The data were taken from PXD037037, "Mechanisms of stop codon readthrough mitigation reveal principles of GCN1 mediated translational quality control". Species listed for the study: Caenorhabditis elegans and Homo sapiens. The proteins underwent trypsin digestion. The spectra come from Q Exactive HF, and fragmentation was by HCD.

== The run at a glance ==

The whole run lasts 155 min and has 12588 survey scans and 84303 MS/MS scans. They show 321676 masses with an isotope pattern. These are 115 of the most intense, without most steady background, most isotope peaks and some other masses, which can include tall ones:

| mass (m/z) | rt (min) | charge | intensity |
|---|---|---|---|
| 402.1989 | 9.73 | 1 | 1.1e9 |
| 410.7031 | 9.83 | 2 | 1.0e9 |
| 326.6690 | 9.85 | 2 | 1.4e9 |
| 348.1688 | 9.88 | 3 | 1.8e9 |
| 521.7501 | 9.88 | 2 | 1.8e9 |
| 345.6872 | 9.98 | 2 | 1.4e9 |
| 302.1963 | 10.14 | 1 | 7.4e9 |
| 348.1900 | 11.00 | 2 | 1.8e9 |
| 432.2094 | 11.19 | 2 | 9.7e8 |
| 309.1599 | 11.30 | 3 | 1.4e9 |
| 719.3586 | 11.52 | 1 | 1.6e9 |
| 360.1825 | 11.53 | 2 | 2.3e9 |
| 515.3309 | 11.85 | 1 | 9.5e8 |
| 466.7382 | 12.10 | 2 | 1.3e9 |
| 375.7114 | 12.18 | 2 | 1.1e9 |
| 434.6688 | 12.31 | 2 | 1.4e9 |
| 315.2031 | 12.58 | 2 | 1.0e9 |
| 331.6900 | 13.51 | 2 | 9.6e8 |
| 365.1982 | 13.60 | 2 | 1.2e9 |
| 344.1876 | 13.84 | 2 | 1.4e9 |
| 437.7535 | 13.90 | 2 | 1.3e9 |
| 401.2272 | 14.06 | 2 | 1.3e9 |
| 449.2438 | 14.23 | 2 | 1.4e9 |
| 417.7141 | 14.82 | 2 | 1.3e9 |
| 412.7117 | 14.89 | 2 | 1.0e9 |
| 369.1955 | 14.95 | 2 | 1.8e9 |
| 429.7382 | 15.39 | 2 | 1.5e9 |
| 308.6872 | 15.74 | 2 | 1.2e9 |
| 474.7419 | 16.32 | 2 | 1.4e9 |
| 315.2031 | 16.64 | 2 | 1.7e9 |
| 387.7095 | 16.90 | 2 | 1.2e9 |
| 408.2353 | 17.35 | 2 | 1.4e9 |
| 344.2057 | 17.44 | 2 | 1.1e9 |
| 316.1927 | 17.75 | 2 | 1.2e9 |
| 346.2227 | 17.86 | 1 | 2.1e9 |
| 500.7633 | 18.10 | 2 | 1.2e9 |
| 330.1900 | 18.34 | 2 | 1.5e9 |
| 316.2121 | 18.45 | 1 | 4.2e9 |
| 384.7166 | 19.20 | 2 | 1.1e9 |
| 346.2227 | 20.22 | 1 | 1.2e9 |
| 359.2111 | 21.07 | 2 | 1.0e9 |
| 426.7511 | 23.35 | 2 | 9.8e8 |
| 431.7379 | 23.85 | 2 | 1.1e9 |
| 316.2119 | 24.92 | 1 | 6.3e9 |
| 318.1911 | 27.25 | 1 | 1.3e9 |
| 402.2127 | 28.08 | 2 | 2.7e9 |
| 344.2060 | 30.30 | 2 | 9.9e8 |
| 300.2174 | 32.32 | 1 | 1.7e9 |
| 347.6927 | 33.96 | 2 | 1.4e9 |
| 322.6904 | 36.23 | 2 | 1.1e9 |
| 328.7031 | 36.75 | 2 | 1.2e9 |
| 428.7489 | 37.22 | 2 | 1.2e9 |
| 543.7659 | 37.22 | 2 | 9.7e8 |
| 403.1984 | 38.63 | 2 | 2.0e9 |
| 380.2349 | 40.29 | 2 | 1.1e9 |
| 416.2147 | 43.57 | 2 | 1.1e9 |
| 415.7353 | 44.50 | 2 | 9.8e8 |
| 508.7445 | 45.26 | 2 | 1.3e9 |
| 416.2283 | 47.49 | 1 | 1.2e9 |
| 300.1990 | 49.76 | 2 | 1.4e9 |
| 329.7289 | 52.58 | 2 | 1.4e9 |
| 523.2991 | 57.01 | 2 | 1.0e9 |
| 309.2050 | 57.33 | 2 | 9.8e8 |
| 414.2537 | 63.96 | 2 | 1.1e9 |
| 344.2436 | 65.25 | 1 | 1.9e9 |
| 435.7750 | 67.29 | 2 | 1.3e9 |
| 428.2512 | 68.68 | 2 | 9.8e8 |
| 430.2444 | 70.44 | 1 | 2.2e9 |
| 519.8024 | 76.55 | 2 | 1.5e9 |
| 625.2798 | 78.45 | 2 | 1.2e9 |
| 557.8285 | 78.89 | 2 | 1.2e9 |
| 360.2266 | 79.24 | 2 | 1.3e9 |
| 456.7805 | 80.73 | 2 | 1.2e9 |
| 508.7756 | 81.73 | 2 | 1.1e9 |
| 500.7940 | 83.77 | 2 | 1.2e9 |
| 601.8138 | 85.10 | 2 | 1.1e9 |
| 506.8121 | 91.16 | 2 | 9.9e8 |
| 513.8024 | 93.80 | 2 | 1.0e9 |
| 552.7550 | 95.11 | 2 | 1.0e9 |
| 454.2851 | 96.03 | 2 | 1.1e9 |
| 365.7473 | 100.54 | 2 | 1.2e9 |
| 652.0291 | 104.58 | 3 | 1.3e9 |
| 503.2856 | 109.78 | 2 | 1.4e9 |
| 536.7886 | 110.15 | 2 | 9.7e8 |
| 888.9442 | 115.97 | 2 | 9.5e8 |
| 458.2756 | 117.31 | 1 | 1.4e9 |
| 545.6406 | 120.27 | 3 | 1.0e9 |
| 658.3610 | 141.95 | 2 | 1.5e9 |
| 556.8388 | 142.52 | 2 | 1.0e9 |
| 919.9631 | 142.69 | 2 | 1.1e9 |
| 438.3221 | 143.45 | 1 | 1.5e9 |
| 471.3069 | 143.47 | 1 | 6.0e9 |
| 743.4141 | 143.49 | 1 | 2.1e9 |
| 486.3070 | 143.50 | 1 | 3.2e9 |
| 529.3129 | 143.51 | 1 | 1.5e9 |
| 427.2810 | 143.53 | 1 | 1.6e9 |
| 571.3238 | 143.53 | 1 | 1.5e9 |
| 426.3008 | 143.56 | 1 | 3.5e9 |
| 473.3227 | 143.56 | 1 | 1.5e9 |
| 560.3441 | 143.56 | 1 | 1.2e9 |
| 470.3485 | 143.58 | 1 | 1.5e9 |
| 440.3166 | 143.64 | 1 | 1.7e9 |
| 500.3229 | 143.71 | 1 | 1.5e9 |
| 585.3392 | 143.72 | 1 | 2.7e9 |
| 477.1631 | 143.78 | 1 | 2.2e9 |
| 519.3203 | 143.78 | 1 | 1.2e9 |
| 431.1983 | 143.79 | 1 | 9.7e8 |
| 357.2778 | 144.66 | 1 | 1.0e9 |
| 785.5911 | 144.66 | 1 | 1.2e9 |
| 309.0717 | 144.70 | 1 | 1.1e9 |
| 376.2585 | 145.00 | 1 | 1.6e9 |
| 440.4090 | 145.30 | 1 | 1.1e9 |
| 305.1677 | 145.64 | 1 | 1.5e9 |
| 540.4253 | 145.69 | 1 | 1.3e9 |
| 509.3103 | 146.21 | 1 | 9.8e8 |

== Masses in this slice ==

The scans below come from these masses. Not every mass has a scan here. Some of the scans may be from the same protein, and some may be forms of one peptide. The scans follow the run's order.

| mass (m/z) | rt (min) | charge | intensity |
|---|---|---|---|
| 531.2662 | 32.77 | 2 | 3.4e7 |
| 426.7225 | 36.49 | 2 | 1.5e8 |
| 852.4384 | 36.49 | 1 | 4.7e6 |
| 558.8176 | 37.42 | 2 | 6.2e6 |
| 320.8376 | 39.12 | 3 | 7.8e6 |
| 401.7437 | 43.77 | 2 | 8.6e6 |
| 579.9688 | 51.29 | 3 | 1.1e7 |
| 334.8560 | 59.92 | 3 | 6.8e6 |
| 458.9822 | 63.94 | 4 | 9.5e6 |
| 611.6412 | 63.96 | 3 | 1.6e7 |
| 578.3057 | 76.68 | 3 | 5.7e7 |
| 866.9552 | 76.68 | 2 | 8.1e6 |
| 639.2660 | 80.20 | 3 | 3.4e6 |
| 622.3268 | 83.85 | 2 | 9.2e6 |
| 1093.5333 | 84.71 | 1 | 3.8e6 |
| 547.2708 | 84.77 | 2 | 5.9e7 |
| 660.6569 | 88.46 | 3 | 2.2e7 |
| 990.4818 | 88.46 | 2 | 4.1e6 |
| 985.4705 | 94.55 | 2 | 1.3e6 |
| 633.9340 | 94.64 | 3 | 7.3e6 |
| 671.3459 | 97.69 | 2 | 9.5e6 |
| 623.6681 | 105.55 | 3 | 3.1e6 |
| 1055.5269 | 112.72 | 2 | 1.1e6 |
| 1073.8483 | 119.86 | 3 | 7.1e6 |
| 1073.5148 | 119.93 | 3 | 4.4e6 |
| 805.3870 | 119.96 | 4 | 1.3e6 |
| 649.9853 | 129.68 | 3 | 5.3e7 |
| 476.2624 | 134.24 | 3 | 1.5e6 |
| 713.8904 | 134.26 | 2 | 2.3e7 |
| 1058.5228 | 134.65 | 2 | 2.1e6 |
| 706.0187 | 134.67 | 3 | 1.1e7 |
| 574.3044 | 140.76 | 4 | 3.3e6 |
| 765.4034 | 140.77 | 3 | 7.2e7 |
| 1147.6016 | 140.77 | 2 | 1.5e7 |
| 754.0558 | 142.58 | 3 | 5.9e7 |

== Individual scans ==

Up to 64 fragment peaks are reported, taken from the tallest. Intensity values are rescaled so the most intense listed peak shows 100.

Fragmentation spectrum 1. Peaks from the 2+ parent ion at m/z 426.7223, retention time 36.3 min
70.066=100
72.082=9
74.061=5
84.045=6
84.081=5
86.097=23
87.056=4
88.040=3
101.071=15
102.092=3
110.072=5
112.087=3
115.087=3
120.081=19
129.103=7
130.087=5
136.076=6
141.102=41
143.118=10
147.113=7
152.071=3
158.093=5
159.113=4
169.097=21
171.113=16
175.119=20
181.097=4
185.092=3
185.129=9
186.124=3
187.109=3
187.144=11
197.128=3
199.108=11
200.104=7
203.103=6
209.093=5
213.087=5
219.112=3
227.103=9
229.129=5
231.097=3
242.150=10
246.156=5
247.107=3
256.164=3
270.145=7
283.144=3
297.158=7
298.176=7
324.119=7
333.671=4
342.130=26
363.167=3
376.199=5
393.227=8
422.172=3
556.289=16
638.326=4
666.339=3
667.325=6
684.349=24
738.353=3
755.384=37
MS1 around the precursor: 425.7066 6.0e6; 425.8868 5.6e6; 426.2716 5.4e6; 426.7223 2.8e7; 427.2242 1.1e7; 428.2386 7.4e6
Best candidate: PAQYFAR - 99%
From: Vitellogenin-6 (vit-6, P18948)
Marked peaks: P immonium 70.066 | Q-NH3 immonium 84.045 | Q immonium 101.071 | R-NH3 immonium 112.087 | F immonium 120.081 | Y immonium 136.076 | a2 141.102 | y1-NH3 158.093 | b2 169.097 | y1 175.119 | internal-AQ 200.104 | internal-FA 219.112 | y2-NH3 229.129 | y2 246.156 | b3 297.158 | internal-AQY 363.167 | y3-NH3 376.199 | y3 393.227 | y4 556.289 | y5-NH3 667.325 | y5 684.349 | y6-NH3 738.353 | y6 755.384

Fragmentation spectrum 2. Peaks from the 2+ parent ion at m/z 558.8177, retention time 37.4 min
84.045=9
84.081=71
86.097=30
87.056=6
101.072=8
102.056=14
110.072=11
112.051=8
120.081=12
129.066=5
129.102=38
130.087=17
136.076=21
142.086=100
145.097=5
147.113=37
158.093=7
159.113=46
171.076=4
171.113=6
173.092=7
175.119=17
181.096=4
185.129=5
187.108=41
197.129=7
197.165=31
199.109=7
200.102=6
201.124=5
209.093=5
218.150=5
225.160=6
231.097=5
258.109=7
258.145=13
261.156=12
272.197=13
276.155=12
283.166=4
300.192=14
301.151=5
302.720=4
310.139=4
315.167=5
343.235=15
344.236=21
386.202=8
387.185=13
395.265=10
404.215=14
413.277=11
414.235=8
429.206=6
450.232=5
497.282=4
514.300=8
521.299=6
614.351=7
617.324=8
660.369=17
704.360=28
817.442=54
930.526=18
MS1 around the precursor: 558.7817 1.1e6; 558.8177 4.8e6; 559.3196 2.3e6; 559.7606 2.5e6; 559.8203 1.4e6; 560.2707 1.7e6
Best candidate: K(cm)LLSNVQEK - 75%
From: Vitellogenin-6 (vit-6, P18948), if the peptide is right
Marked peaks: E-H2O immonium 84.045 | K-NH3 immonium 84.081 | L/I immonium 86.097 | N immonium 87.056 | Q immonium 101.072 | E immonium 102.056 | y1-H2O 129.102 | y1-NH3 130.087 | y1 147.113 | a1 159.113 | y2-H2O 258.145 | a2 272.197 | y2 276.155 | b2-NH3 283.166 | b2 300.192 | internal-SNV 301.151 | internal-LSN 315.167 | y3-H2O 386.202 | y3-NH3 387.185 | b3-H2O 395.265 | y3 404.215 | b3 413.277 | internal-LSNV 414.235 | internal-SNVQ 429.206 | b5 614.351 | y5 617.324 | y6 704.360 | y7 817.442 | y8 930.526

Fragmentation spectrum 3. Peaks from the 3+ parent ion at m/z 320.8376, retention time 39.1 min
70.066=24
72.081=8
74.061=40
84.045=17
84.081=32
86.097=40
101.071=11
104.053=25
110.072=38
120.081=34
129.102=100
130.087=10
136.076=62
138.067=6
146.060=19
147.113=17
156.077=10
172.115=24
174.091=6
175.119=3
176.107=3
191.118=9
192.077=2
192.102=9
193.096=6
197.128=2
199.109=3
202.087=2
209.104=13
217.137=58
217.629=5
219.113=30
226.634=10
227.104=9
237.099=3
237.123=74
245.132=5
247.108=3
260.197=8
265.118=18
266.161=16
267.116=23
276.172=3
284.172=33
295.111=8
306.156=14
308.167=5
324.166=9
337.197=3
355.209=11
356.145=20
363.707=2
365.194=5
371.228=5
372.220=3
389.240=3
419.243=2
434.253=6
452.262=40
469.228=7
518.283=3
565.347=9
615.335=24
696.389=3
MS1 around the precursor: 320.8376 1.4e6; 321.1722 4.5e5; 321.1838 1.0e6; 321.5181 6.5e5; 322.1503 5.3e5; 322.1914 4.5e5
Best candidate: TYMLPAHK - 99%
From: Vitellogenin-6 (vit-6, P18948)
Marked peaks: P immonium 70.066 | y1(2+) 74.061 | K-NH3 immonium 84.081 | L/I immonium 86.097 | M immonium 104.053 | H immonium 110.072 | y1-H2O 129.102 | y1-NH3 130.087 | Y immonium 136.076 | y1 147.113 | internal-AH 209.104 | internal-ML-CO 217.137 | y4(2+) 226.634 | a2 237.123 | internal-ML 245.132 | b2-H2O 247.108 | b2 265.118 | y2-H2O 266.161 | internal-YM-CO 267.116 | y2 284.172 | internal-YM 295.111 | internal-PAH 306.156 | y3-H2O 337.197 | y3 355.209 | internal-LPAH 419.243 | y4-H2O 434.253 | y4 452.262 | y5 565.347 | y6 696.389

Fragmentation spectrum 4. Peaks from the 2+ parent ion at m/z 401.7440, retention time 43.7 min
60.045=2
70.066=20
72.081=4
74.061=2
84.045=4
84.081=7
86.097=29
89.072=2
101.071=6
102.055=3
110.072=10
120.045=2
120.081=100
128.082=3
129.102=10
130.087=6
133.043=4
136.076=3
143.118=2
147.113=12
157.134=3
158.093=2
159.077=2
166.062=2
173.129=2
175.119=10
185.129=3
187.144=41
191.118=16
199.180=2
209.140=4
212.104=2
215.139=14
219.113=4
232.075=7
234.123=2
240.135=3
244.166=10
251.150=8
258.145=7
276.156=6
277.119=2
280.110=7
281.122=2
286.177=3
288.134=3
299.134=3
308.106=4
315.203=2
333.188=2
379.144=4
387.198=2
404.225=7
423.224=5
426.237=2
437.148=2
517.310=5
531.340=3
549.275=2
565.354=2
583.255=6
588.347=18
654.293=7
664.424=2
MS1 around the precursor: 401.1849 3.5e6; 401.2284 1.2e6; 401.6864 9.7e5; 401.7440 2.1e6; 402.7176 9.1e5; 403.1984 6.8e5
Best candidate: TLALAGTR - 98%
From: Vitellogenin-6 (vit-6, P18948)
Marked peaks: a1 74.061 | L/I immonium 86.097 | y1-NH3 158.093 | y1 175.119 | a2 187.144 | b2 215.139 | b3 286.177 | y3 333.188 | y4-NH3 387.198 | y4 404.225 | y5 517.310 | y6 588.347

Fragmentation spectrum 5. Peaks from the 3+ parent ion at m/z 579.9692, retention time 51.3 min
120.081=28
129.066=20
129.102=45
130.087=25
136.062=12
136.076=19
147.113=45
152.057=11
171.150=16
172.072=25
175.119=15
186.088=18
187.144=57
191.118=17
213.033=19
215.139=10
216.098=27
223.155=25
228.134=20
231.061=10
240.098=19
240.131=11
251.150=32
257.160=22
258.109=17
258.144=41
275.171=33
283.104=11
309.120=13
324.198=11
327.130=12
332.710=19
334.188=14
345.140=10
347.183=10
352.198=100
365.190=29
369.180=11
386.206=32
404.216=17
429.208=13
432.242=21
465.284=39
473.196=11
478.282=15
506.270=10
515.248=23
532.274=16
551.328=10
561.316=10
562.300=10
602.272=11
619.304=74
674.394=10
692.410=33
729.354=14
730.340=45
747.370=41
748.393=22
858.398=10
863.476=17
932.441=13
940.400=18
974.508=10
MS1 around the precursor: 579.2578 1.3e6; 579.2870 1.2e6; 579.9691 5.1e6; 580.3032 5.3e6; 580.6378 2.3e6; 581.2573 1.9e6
Best candidate: TIHININGQQSQEQK - 99%
From: Vitellogenin-6 (vit-6, P18948)
Marked peaks: y1-H2O 129.102 | y1-NH3 130.087 | y1 147.113 | internal-NG 172.072 | internal-GQ 186.088 | a2 187.144 | b2 215.139 | internal-QS 216.098 | internal-IH-CO 223.155 | internal-IN 228.134 | internal-QE-H2O 240.098 | internal-IH 251.150 | y2-H2O 257.160 | internal-QE 258.109 | y2-NH3 258.144 | y2 275.171 | a3 324.198 | internal-SQE-H2O 327.130 | b3-H2O 334.188 | internal-SQE 345.140 | b3 352.198 | y3-H2O 386.206 | y3 404.216 | y7-H2O(2+) 429.208 | b8(2+) 432.242 | b4 465.284 | internal-QSQE 473.196 | y4-NH3 515.248 | y4 532.274 | b5-H2O 561.316 | b5-NH3 562.300 | y5-NH3 602.272 | y5 619.304 | b6-H2O 674.394 | b6 692.410 | y6-H2O 729.354 | y6-NH3 730.340 | y6 747.370 | y7-NH3 858.398 | b8 863.476 | y8 932.441 | b9-NH3 974.508

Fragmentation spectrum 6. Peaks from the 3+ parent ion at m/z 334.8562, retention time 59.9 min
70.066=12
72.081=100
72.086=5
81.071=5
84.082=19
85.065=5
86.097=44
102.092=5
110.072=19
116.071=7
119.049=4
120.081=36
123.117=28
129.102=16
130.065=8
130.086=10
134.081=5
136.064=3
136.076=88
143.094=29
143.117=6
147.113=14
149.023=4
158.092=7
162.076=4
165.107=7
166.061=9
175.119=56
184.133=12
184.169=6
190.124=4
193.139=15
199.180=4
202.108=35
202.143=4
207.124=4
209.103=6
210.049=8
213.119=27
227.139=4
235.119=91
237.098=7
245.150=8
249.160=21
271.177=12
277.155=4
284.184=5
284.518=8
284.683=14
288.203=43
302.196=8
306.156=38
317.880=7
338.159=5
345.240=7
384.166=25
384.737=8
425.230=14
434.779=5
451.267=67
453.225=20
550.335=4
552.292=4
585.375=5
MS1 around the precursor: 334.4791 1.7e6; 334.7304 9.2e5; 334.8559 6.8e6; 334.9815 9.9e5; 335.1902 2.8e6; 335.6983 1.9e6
Best candidate: PHAFVYIR - 99%
From: Vitellogenin-6 (vit-6, P18948)
Marked peaks: P immonium 70.066 | V immonium 72.081 | L/I immonium 86.097 | H immonium 110.072 | F immonium 120.081 | Y immonium 136.076 | y1-NH3 158.092 | y1 175.119 | a2 207.124 | internal-HA 209.103 | b2 235.119 | internal-YI-CO 249.160 | y2-NH3 271.177 | internal-YI 277.155 | y2 288.203 | b3 306.156 | a4 425.230 | y3 451.267 | b4 453.225 | y4 550.335 | b5 552.292

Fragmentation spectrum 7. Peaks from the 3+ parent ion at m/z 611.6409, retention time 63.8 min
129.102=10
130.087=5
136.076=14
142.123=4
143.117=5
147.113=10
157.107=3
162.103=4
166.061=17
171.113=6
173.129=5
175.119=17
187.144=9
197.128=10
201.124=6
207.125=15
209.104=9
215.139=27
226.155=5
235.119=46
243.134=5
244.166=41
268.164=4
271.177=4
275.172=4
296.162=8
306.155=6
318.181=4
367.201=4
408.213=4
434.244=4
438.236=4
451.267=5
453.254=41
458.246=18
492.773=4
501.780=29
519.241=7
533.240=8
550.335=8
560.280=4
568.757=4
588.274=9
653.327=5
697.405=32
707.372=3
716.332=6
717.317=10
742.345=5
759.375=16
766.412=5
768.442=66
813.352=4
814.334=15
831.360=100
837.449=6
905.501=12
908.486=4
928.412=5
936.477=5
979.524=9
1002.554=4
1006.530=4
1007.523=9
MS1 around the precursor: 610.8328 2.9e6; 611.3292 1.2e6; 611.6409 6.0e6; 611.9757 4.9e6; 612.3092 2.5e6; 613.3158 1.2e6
Relative to scan 6, this peptide measures about 830.35 Da heavier. Shared peaks include scan 6's y1, y3 and y4.
Best candidate: RQSSEQDPHAFVYIR - 99%
From: Vitellogenin-6 (vit-6, P18948)
Marked peaks: Y immonium 136.076 | y1-H2O 157.107 | y1 175.119 | internal-PH-CO 207.125 | internal-HA 209.104 | internal-PH 235.119 | y2-NH3 271.177 | internal-PHA 306.155 | internal-AFV 318.181 | y3-NH3 434.244 | y3 451.267 | y7(2+) 453.254 | y8(2+) 501.780 | b9(2+) 533.240 | y4 550.335 | a5 560.280 | b10(2+) 568.757 | b5 588.274 | y5 697.405 | b6 716.332 | y6 768.442 | b7-H2O 813.352 | b7-NH3 814.334 | b7 831.360 | y7 905.501 | b8 928.412 | y8 1002.554

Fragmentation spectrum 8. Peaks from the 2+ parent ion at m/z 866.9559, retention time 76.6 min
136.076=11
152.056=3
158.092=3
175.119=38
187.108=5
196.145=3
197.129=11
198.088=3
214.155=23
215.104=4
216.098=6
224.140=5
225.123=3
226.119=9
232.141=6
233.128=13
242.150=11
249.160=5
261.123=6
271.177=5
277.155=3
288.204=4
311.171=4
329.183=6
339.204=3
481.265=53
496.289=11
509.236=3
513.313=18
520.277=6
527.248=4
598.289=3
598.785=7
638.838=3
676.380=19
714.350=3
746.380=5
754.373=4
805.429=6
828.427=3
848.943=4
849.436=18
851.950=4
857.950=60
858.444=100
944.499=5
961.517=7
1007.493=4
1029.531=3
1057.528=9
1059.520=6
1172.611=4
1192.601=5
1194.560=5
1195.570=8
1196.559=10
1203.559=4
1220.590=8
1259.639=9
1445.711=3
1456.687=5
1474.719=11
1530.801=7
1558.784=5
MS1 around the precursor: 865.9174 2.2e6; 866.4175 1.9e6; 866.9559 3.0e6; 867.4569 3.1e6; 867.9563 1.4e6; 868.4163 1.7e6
Best candidate: QLSQSLDREYPQIR - 99%
From: Vitellogenin-6 (vit-6, P18948)
Marked peaks: Y immonium 136.076 | y1-NH3 158.092 | y1 175.119 | internal-SQ-H2O 198.088 | a2 214.155 | internal-SQ 216.098 | b2-H2O 224.140 | b2-NH3 225.123 | internal-PQ 226.119 | internal-YP-CO 233.128 | b2 242.150 | internal-YP 261.123 | y2-NH3 271.177 | y2 288.204 | b3-H2O 311.171 | b3 329.183 | internal-PQI 339.204 | y7(2+) 481.265 | y4-NH3 496.289 | y4 513.313 | b5-NH3 527.248 | y10(2+) 638.838 | y5 676.380 | b12-H2O(2+) 714.350 | y12(2+) 746.380 | b7-H2O 754.373 | y6 805.429 | prec-H2O(2+) 857.950 | prec-NH3(2+) 858.444 | y7-NH3 944.499 | y7 961.517 | a9 1029.531 | b9 1057.528 | y8-NH3 1059.520 | y9-NH3 1172.611 | a10 1192.601 | b10-NH3 1203.559 | b10 1220.590 | y10-NH3 1259.639 | b12 1445.711 | y12-NH3 1474.719 | a13 1530.801 | b13 1558.784

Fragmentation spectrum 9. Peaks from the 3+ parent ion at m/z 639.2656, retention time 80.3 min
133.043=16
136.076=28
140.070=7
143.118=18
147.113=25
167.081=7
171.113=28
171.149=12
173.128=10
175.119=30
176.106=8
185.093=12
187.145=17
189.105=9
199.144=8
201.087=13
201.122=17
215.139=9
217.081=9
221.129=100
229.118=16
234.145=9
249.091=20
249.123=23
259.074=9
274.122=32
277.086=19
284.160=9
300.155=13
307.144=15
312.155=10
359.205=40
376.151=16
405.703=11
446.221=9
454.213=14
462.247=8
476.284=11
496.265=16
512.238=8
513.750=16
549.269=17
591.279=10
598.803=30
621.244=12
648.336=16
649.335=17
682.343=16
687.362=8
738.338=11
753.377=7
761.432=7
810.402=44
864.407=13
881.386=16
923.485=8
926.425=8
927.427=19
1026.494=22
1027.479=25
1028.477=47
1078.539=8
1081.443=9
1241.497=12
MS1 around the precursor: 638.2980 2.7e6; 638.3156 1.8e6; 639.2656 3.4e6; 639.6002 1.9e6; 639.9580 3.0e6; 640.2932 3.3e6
Best candidate: M(ox)EVEAVC(cam)NNDFHFC(cam)K - 99%
From: Vitellogenin-6 (vit-6, P18948)
Marked peaks: C(cam) immonium 133.043 | y1 147.113 | a2 249.091 | b2-H2O 259.074 | b2 277.086 | y2 307.144 | b3-CH4SO 312.155 | b3 376.151 | y3 454.213 | b5-CH4SO 512.238 | y4 591.279 | y9(2+) 621.244 | y5 738.338 | y8 1081.443 | y9 1241.497

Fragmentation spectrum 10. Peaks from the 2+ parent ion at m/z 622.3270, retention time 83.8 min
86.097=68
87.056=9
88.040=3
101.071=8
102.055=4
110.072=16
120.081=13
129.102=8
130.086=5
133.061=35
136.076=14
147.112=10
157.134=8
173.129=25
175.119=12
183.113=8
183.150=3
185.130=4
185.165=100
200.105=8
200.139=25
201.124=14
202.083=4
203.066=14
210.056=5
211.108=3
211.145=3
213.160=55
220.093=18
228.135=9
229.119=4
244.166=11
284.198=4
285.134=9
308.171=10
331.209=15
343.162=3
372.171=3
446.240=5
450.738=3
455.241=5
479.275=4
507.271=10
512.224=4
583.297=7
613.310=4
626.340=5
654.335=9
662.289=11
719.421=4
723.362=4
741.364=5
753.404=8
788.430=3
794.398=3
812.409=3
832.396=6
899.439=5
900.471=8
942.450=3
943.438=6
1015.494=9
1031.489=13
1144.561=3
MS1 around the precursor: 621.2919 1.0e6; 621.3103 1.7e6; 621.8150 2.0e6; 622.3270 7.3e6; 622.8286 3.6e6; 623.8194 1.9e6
Best candidate: VLAQGIHFSASN - 99%
From: Vitellogenin-6 (vit-6, P18948)
Marked peaks: L/I immonium 86.097 | N immonium 87.056 | Q immonium 101.071 | H immonium 110.072 | F immonium 120.081 | y1 133.061 | internal-LA-CO 157.134 | internal-LA 185.130 | a2 185.165 | internal-AQ 200.105 | y2-H2O 202.083 | y2-NH3 203.066 | b2 213.160 | y2 220.093 | b3 284.198 | internal-HF 285.134 | internal-GIH 308.171 | internal-GIHF 455.241 | y6 662.289 | b7 719.421 | y8 832.396 | y9-H2O 942.450 | y10 1031.489

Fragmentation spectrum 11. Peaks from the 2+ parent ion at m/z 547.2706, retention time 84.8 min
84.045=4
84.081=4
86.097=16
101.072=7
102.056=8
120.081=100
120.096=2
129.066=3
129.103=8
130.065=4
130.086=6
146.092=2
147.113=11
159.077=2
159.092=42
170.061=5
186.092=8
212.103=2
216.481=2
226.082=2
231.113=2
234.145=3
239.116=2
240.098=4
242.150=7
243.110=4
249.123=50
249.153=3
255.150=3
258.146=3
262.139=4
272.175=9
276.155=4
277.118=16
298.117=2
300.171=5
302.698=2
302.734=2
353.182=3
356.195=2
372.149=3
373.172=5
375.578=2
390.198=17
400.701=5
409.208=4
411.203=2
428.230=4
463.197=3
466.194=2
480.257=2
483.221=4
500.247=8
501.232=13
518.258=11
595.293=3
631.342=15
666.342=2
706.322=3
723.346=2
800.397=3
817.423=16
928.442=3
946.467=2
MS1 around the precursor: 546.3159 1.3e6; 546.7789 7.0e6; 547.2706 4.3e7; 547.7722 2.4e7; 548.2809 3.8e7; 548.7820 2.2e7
Best candidate: FEWLQNEK - 99%
From: Vitellogenin-6 (vit-6, P18948)
Marked peaks: E-H2O immonium 84.045 | K-NH3 immonium 84.081 | L/I immonium 86.097 | Q immonium 101.072 | E immonium 102.056 | F immonium 120.081 | y1-H2O 129.103 | y1-NH3 130.086 | y1 147.113 | W immonium 159.092 | internal-LQ 242.150 | internal-QN 243.110 | a2 249.123 | y2-H2O 258.146 | internal-WL-CO 272.175 | y2 276.155 | b2 277.118 | internal-WL 300.171 | internal-LQN 356.195 | internal-QNE 372.149 | y3-NH3 373.172 | y3 390.198 | y6-NH3(2+) 400.701 | internal-WLQ 428.230 | b3 463.197 | y4-H2O 500.247 | y4-NH3 501.232 | y4 518.258 | y5 631.342 | y6-NH3 800.397 | y6 817.423 | y7 946.467

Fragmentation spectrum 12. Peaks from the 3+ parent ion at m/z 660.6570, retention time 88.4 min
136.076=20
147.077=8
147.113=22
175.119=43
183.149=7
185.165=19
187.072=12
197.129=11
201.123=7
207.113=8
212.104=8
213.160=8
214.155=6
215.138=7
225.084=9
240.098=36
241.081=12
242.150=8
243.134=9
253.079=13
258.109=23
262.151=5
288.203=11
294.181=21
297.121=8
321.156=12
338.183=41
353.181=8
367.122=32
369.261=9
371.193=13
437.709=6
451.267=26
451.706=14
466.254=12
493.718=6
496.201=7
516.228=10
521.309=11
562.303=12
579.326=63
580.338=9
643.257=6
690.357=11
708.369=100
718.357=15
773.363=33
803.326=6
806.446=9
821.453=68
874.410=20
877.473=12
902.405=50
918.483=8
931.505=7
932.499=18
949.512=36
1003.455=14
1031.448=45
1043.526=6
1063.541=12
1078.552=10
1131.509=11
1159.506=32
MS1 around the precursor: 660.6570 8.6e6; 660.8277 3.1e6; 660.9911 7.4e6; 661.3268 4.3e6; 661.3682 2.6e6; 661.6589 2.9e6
Best candidate: VLREC(cam)N(deam)EEQLEQIYR - 98%
From: Vitellogenin-6 (vit-6, P18948)
Marked peaks: Y immonium 136.076 | y1 175.119 | a2 185.165 | b2 213.160 | internal-QL-CO 214.155 | internal-LE-CO 215.138 | internal-EQ-H2O 240.098 | internal-QL 242.150 | internal-LE 243.134 | internal-EQ 258.109 | y2-NH3 321.156 | y2 338.183 | internal-EQL-H2O 353.181 | b3 369.261 | internal-EQL 371.193 | y3 451.267 | b7(2+) 451.706 | y7-H2O(2+) 466.254 | b8(2+) 516.228 | y4-NH3 562.303 | y4 579.326 | y5-H2O 690.357 | y5 708.369 | b6 773.363 | y6 821.453 | a7 874.410 | b7 902.405 | y7-H2O 931.505 | y7 949.512 | a8 1003.455 | b8 1031.448 | y8 1078.552 | a9 1131.509 | b9 1159.506

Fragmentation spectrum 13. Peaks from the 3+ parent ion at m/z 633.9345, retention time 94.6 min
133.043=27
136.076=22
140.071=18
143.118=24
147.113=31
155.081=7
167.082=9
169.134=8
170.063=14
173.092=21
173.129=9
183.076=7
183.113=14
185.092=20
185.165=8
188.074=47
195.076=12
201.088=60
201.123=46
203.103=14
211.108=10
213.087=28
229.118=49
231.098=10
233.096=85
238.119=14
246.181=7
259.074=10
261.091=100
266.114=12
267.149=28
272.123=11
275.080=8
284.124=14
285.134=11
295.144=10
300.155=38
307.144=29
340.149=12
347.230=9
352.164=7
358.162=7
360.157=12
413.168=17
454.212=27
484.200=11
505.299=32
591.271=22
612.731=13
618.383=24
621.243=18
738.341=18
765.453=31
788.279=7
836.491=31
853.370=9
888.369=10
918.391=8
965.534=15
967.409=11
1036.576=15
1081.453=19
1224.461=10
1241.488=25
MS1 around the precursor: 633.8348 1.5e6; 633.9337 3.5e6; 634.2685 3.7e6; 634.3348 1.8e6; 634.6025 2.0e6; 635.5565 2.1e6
Against scan 9, the neutral mass is about 15.99 Da lighter. Recurring here: scan 9's y1, y2, y3, y4, y5, y8, y9 and y9(2+). Shifted by that mass: scan 9's b2 to 261.091, b3 to 360.157.
Best candidate: MEVEAVC(cam)NNDFHFC(cam)K - 99%
From: Vitellogenin-6 (vit-6, P18948)
Marked peaks: C(cam) immonium 133.043 | y1 147.113 | a2 233.096 | b2 261.091 | internal-VEA 300.155 | y2 307.144 | internal-EVE-H2O 340.149 | internal-EVE 358.162 | b3 360.157 | y3 454.212 | y4 591.271 | y9-NH3(2+) 612.731 | y9(2+) 621.243 | y5 738.341 | y6 853.370 | y7 967.409 | y8 1081.453 | y9-NH3 1224.461 | y9 1241.488
Looks chimeric with: ETAEAFLGTTVK (2+), giving b2 231.098 | y2 246.181 | y3 347.230 | y5 505.299 | y6 618.383 | y7 765.453 | y8 836.491 | y9 965.534

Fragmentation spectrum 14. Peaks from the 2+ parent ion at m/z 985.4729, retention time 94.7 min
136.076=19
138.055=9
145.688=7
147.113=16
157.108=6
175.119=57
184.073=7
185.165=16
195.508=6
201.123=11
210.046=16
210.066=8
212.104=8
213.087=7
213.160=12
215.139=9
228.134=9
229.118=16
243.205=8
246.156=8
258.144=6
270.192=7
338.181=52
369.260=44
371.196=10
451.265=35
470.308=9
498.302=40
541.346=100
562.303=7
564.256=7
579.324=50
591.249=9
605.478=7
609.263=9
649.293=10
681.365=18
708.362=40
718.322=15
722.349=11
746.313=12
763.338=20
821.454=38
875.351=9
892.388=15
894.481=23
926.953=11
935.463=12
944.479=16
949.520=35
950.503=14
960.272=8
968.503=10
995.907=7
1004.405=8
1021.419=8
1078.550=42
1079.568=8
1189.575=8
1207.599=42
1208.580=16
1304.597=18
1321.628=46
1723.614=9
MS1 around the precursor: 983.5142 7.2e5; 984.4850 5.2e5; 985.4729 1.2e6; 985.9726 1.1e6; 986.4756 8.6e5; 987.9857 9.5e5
Relative to scan 12, this peptide measures about 10.02 Da lighter. Shared peaks include scan 12's y1, y2, y3, y4, y5, y6, y7 and y8. Shifted by that mass: scan 12's b6 to 763.338, b7 to 892.388, b8 to 1021.419.
Best candidate: VLREC(triox)NEEQLEQIYR - 90%
From: Vitellogenin-6 (vit-6, P18948)
Marked peaks: Y immonium 136.076 | y1-H2O 157.108 | y1 175.119 | a2 185.165 | b2 213.160 | internal-LR 270.192 | y2 338.181 | b3 369.260 | y3 451.265 | a4 470.308 | b4 498.302 | y4-NH3 562.303 | y4 579.324 | b5 649.293 | y5 708.362 | b6-NH3 746.313 | b6 763.338 | y6 821.454 | b7-NH3 875.351 | b7 892.388 | y7 949.520 | b8-NH3 1004.405 | b8 1021.419 | y8 1078.550 | y9-H2O 1189.575 | y9 1207.599 | y10-NH3 1304.597 | y10 1321.628

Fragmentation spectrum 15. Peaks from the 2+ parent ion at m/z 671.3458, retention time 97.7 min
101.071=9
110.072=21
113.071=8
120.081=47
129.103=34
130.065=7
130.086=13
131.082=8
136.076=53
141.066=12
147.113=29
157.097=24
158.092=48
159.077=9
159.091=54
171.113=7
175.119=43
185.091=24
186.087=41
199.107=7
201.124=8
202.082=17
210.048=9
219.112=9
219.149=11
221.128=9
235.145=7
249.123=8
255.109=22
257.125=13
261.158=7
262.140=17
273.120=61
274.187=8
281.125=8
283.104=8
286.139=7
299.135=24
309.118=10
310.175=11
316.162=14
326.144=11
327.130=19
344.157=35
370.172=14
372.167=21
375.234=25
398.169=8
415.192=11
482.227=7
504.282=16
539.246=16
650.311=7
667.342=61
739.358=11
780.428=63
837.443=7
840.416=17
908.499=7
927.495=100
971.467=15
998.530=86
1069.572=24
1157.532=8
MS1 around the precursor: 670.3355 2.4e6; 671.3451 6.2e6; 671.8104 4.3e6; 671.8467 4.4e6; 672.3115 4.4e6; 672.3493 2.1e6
Best candidate: ASNAAFLYETVR - 99%
From: Vitellogenin-6 (vit-6, P18948)
Marked peaks: F immonium 120.081 | a2 131.082 | Y immonium 136.076 | b2-H2O 141.066 | y1-NH3 158.092 | b2 159.077 | y1 175.119 | internal-NA 186.087 | internal-TV 201.124 | internal-SN 202.082 | internal-AF 219.112 | b3-H2O 255.109 | internal-NAA 257.125 | internal-FL 261.158 | b3 273.120 | y2 274.187 | a4 316.162 | b4-H2O 326.144 | b4-NH3 327.130 | b4 344.157 | y3 375.234 | b5-NH3 398.169 | b5 415.192 | y4 504.282 | y5-NH3 650.311 | y5 667.342 | y6 780.428 | y7 927.495 | y8 998.530 | y9 1069.572

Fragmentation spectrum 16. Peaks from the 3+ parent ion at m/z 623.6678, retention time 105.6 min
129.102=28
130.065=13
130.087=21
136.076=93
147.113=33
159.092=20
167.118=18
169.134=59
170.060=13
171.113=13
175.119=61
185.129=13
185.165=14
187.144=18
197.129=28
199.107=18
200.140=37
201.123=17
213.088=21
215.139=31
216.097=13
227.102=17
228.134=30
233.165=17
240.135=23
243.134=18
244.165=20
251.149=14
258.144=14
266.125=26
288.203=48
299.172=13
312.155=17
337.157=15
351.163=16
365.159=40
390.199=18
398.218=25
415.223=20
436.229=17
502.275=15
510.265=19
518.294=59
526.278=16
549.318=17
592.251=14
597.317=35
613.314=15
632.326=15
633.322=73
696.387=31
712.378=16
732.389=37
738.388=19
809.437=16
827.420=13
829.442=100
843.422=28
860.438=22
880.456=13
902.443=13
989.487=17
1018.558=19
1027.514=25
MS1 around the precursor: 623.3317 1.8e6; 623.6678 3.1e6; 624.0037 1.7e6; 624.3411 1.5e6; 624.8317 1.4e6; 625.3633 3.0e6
Best candidate: none found

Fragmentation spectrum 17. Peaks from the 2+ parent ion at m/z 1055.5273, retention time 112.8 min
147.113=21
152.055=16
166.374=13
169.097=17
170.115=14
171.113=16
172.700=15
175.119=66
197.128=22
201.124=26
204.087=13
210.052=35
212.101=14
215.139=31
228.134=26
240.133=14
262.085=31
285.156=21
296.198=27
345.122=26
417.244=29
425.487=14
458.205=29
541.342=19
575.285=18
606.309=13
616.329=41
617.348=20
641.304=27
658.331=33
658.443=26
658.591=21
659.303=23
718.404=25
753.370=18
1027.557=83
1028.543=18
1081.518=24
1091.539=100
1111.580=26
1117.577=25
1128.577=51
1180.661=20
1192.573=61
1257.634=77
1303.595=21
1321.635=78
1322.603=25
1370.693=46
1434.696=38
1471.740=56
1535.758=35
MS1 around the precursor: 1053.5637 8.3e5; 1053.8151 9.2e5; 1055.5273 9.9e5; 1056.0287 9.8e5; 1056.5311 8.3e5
Best candidate: LTVNM(ox)TIETPM(ox)ETTVLER - 99%
From: Vitellogenin-6 (vit-6, P18948)
Marked peaks: y1 175.119 | b2-H2O 197.128 | b2 215.139 | b3-H2O 296.198 | y3 417.244 | b5 575.285 | b6-H2O 658.331 | b6-NH3 659.303 | y6 718.404 | y9 1091.539 | y10 1192.573 | y11-CH4SO 1257.634 | y11 1321.635 | y12 1434.696 | y13 1535.758

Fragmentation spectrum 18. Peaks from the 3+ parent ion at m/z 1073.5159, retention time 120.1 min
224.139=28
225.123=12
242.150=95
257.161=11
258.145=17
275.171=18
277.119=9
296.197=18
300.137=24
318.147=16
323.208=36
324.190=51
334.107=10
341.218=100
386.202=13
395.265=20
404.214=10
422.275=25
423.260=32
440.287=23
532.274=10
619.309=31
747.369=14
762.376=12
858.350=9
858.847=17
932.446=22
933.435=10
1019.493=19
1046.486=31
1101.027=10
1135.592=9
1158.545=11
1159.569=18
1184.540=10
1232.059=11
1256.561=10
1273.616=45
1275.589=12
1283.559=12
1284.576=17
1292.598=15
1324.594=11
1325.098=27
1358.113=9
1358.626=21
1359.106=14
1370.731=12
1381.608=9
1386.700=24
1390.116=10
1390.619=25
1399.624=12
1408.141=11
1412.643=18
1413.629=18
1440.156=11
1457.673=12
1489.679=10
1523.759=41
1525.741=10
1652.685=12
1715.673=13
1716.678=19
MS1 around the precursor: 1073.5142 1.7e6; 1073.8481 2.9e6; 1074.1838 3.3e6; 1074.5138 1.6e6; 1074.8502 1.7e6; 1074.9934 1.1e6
Relative to scan 5, this peptide measures about 1480.64 Da heavier. Shared peaks include that scan's y2, y3, y4, y5, y6 and y8.
Best candidate: QLVVMGEM(ox)NYGENTIHININGQQSQEQK - 95%
From: Vitellogenin-6 (vit-6, P18948)
Marked peaks: b2-H2O 224.139 | b2-NH3 225.123 | b2 242.150 | y2-H2O 257.161 | y2-NH3 258.145 | y2 275.171 | b3-H2O 323.208 | b3-NH3 324.190 | internal-GEM(ox) 334.107 | b3 341.218 | y3-H2O 386.202 | y3 404.214 | b4-H2O 422.275 | b4-NH3 423.260 | b4 440.287 | y4 532.274 | y5 619.309 | y6 747.369 | y13(2+) 762.376 | y8 932.446 | y18(2+) 1019.493 | y9 1046.486 | y19(2+) 1101.027 | y10 1159.569 | y11 1273.616 | y23-CH4SO(2+) 1292.598 | y23(2+) 1324.594 | y23(2+) iso1 1325.098 | y24-NH3(2+) 1381.608 | y12 1386.700 | y24(2+) 1390.116 | y24(2+) iso1 1390.619 | b25(2+) 1408.141 | y13 1523.759

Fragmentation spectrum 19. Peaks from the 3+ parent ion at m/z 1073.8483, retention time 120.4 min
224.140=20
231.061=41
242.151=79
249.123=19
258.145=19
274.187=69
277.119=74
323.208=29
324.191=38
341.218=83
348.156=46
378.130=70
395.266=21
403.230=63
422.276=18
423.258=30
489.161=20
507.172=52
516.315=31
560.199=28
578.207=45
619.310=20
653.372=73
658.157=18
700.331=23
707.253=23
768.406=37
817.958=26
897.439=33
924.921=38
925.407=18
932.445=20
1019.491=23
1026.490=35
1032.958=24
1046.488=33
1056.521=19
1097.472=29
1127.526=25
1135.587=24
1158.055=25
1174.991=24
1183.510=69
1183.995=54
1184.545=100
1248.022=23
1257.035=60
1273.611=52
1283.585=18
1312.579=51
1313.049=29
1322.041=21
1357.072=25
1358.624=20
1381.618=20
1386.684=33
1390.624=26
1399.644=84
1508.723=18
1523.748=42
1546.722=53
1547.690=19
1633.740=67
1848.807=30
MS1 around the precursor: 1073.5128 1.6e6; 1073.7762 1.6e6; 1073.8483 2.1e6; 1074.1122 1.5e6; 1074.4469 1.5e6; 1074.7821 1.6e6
Best candidate: QLVVMGEM(ox)NYGENTIHININGQQSQEQK at M+1 - 55%; or QLVVM(ox)GEMNYGENTIHININGQQSQEQK at M+1 - 35%
From: Vitellogenin-6 (vit-6, P18948)
Marked peaks, taking the likeliest candidate: b2-H2O 224.140 | b2 242.151 | y2-NH3 258.145 | b3-H2O 323.208 | b3-NH3 324.191 | b3 341.218 | b4-H2O 422.276 | b4-NH3 423.258 | y5 619.310 | y8 932.445 | y18(2+) 1019.491 | y9 1046.488 | y20(2+) 1158.055 | y11 1273.611 | y24-NH3(2+) 1381.618 | y12 1386.684 | b25-NH3(2+) 1399.644 | y13 1523.748

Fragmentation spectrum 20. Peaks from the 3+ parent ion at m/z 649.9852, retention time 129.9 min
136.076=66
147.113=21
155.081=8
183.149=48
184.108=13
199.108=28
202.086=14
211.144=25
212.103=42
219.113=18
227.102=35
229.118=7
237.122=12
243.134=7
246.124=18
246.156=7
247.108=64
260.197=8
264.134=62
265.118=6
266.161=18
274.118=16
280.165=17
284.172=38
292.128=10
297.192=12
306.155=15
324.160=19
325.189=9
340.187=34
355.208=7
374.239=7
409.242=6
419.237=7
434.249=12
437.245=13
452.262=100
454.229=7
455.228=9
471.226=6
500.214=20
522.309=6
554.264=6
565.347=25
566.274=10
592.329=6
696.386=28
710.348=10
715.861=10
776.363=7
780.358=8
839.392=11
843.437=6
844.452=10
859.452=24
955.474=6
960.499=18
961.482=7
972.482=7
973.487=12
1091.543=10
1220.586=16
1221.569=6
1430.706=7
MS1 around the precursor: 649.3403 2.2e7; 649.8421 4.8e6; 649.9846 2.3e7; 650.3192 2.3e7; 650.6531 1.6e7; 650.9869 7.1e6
Compared with scan 3, the neutral mass is about 987.44 Da heavier. Shared peaks include that scan's y1, y2, y3, y4, y5 and y6.
Best candidate: QYPEPIEMTYMLPAHK - 99%
From: Vitellogenin-6 (vit-6, P18948)
Marked peaks: Y immonium 136.076 | y1 147.113 | internal-PI-CO 183.149 | internal-PE-CO 199.108 | internal-PI 211.144 | internal-PE 227.102 | internal-TY-CO 237.122 | internal-IE 243.134 | internal-TY-H2O 247.108 | a2 264.134 | internal-TY 265.118 | y2-H2O 266.161 | b2-H2O 274.118 | y2 284.172 | b2 292.128 | internal-PAH 306.155 | y6-NH3(2+) 340.187 | y3 355.208 | y4-H2O 434.249 | y4 452.262 | internal-PIEM 471.226 | b4-H2O 500.214 | y5 565.347 | y6 696.386 | b6-H2O 710.348 | y12(2+) 715.861 | b7-H2O 839.392 | y7 859.452 | y8 960.499 | y9 1091.543 | y10 1220.586 | y12 1430.706

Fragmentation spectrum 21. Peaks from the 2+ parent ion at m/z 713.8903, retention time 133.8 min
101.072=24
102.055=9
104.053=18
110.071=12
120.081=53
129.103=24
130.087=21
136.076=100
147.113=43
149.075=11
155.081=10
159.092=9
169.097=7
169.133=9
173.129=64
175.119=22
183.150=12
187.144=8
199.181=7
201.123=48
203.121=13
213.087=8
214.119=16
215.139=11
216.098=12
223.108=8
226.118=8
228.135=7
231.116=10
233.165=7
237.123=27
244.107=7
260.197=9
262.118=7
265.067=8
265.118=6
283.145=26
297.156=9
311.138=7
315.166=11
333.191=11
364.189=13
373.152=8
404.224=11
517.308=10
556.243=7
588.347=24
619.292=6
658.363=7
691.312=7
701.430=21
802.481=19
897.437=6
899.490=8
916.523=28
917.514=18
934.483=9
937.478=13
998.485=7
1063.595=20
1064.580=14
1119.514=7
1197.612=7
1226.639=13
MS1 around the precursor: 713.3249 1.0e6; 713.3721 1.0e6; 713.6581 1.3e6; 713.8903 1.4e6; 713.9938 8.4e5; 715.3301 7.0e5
Against scan 4, this peptide measures about 624.29 Da heavier. Shared peaks include scan 4's y1, y3, y4, y5 and y6.
Best candidate: SIYFNTLALAGTR - 99%
From: Vitellogenin-6 (vit-6, P18948)
Marked peaks: F immonium 120.081 | Y immonium 136.076 | a2 173.129 | y1 175.119 | internal-TL-CO 187.144 | b2 201.123 | internal-TL 215.139 | internal-NT 216.098 | internal-FN 262.118 | internal-YF-CO 283.145 | internal-YF 311.138 | y3 333.191 | b3 364.189 | y4 404.224 | y5 517.308 | y6 588.347 | y7 701.430 | y8 802.481 | y9-NH3 899.490 | y9 916.523 | y10 1063.595 | y11 1226.639

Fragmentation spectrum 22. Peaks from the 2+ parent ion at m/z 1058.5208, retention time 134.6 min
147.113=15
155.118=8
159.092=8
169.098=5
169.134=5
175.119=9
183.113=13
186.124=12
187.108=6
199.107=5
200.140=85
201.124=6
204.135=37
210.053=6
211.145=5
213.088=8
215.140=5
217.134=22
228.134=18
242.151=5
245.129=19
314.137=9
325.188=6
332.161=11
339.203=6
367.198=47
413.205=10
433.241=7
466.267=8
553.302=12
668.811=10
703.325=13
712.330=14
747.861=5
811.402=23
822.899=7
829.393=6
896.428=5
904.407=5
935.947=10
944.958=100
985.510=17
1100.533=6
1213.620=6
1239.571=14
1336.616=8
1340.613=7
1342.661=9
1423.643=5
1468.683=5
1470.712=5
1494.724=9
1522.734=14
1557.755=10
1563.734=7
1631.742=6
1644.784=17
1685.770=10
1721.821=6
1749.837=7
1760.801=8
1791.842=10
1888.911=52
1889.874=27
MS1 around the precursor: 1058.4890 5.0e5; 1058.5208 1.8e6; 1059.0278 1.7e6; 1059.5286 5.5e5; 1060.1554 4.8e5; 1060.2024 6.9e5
Best candidate: NIPFSSQEIDRFESVYGK - 99%
From: Vitellogenin-6 (vit-6, P18948)
Marked peaks: y1 147.113 | y2-H2O 186.124 | y2-NH3 187.108 | a2 200.140 | y2 204.135 | internal-IP 211.145 | internal-PF-CO 217.134 | b2 228.134 | internal-PF 245.129 | b3 325.188 | internal-PFS 332.161 | y3 367.198 | y4 466.267 | y5 553.302 | y7-H2O 811.402 | y14(2+) 822.899 | y15(2+) 896.428 | y16-H2O(2+) 935.947 | y16(2+) 944.958 | y8 985.510 | y9 1100.533 | y10 1213.620 | y11 1342.661 | y12 1470.712 | y13 1557.755 | b13 1563.734 | y14 1644.784 | b15 1749.837 | y15 1791.842 | y16 1888.911

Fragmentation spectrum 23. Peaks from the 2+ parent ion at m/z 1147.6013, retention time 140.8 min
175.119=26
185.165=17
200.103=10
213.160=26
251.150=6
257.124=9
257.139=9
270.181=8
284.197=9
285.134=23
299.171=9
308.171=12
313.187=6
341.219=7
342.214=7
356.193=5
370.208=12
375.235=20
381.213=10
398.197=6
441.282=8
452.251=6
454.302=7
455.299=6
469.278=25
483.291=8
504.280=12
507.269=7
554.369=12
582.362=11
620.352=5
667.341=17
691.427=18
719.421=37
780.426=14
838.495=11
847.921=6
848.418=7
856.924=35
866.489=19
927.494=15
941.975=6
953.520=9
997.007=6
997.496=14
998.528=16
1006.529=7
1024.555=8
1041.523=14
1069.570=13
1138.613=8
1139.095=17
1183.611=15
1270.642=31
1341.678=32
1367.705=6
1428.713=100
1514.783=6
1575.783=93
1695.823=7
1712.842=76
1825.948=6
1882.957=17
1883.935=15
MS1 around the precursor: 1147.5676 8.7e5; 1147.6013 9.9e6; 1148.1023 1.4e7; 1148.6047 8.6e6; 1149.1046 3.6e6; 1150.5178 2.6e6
Against scan 15, the neutral mass is about 952.51 Da heavier. Recurring here: scan 15's y1, y3, y4, y5, y6, y7, y8 and y9. Shifted by that mass: scan 15's b5 to 1367.705 (b14 here).
Best candidate: VLAQGIHFSASNAAFLYETVR - 99%
From: Vitellogenin-6 (vit-6, P18948)
Marked peaks: y1 175.119 | a2 185.165 | internal-AQ 200.103 | b2 213.160 | internal-IH 251.150 | internal-AQG 257.124 | internal-HF-CO 257.139 | b3 284.197 | internal-HF 285.134 | internal-QGI 299.171 | internal-GIH 308.171 | internal-LAQ 313.187 | internal-LAQG 370.208 | y3 375.235 | a5 441.282 | b5-NH3 452.251 | b5 469.278 | y4 504.280 | a6 554.369 | b6 582.362 | y5 667.341 | a7 691.427 | b7 719.421 | y6 780.426 | a8 838.495 | y15-H2O(2+) 847.921 | y15-NH3(2+) 848.418 | y15(2+) 856.924 | b8 866.489 | y7 927.494 | y17(2+) 941.975 | b9 953.520 | y18-H2O(2+) 997.007 | y18-NH3(2+) 997.496 | y8 998.528 | b10 1024.555 | y19(2+) 1041.523 | y9 1069.570 | prec-NH3(2+) 1139.095 | y10 1183.611 | y11 1270.642 | y12 1341.678 | b14 1367.705 | y13 1428.713 | b15 1514.783 | y14 1575.783 | y15-NH3 1695.823 | y15 1712.842 | y17 1882.957

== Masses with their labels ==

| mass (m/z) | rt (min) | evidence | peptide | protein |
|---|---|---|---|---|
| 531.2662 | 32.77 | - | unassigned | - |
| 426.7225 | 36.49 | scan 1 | PAQYFAR | vit-6 |
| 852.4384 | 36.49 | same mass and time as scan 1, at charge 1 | PAQYFAR | vit-6 |
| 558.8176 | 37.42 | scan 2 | K(cm)LLSNVQEK (uncertain) | vit-6, if the peptide is right |
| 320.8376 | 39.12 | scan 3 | TYMLPAHK | vit-6 |
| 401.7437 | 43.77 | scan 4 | TLALAGTR | vit-6 |
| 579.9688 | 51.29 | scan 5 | TIHININGQQSQEQK | vit-6 |
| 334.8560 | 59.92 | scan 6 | PHAFVYIR | vit-6 |
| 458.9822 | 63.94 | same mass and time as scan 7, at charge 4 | RQSSEQDPHAFVYIR | vit-6 |
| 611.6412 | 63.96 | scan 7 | RQSSEQDPHAFVYIR | vit-6 |
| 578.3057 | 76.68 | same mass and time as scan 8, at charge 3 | QLSQSLDREYPQIR | vit-6 |
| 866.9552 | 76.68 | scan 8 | QLSQSLDREYPQIR | vit-6 |
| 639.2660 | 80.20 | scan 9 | M(ox)EVEAVC(cam)NNDFHFC(cam)K | vit-6 |
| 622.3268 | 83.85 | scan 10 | VLAQGIHFSASN | vit-6 |
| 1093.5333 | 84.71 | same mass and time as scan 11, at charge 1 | FEWLQNEK | vit-6 |
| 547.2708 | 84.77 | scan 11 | FEWLQNEK | vit-6 |
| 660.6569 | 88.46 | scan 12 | VLREC(cam)N(deam)EEQLEQIYR | vit-6 |
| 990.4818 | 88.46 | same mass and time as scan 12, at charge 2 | VLREC(cam)N(deam)EEQLEQIYR | vit-6 |
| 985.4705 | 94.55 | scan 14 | VLREC(triox)NEEQLEQIYR | vit-6 |
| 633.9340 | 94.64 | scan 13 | MEVEAVC(cam)NNDFHFC(cam)K | vit-6 |
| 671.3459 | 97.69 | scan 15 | ASNAAFLYETVR | vit-6 |
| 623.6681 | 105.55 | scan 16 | unassigned | - |
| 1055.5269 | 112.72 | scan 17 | LTVNM(ox)TIETPM(ox)ETTVLER | vit-6 |
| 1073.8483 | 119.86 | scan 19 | QLVVMGEM(ox)NYGENTIHININGQQSQEQK at M+1 (site uncertain) | vit-6 |
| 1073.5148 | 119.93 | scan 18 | QLVVMGEM(ox)NYGENTIHININGQQSQEQK | vit-6 |
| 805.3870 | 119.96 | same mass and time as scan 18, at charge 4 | QLVVMGEM(ox)NYGENTIHININGQQSQEQK | vit-6 |
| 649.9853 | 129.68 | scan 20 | QYPEPIEMTYMLPAHK | vit-6 |
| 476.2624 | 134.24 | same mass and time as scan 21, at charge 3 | SIYFNTLALAGTR | vit-6 |
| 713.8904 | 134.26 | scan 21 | SIYFNTLALAGTR | vit-6 |
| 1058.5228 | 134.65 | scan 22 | NIPFSSQEIDRFESVYGK | vit-6 |
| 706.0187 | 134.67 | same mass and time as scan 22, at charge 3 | NIPFSSQEIDRFESVYGK | vit-6 |
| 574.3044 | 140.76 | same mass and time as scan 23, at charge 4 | VLAQGIHFSASNAAFLYETVR | vit-6 |
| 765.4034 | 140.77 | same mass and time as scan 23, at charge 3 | VLAQGIHFSASNAAFLYETVR | vit-6 |
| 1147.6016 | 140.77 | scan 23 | VLAQGIHFSASNAAFLYETVR | vit-6 |
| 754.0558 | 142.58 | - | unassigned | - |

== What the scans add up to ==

- Scans 1, 3, 4, 5, 6, 7, 8, 9, 10, 11, 12, 13, 14, 15, 17, 18, 19, 20, 21, 22 and 23: 18 peptides of Vitellogenin-6 (vit-6, P18948). These scans cover residues 380-394, 410-422, 669-686, 790-804, 841-861, 990-1019, 1102-1109, 1126-1140, 1173-1200, 1236-1242 and 1285-1302 of its 1651 residues. Scan 2 may belong here too.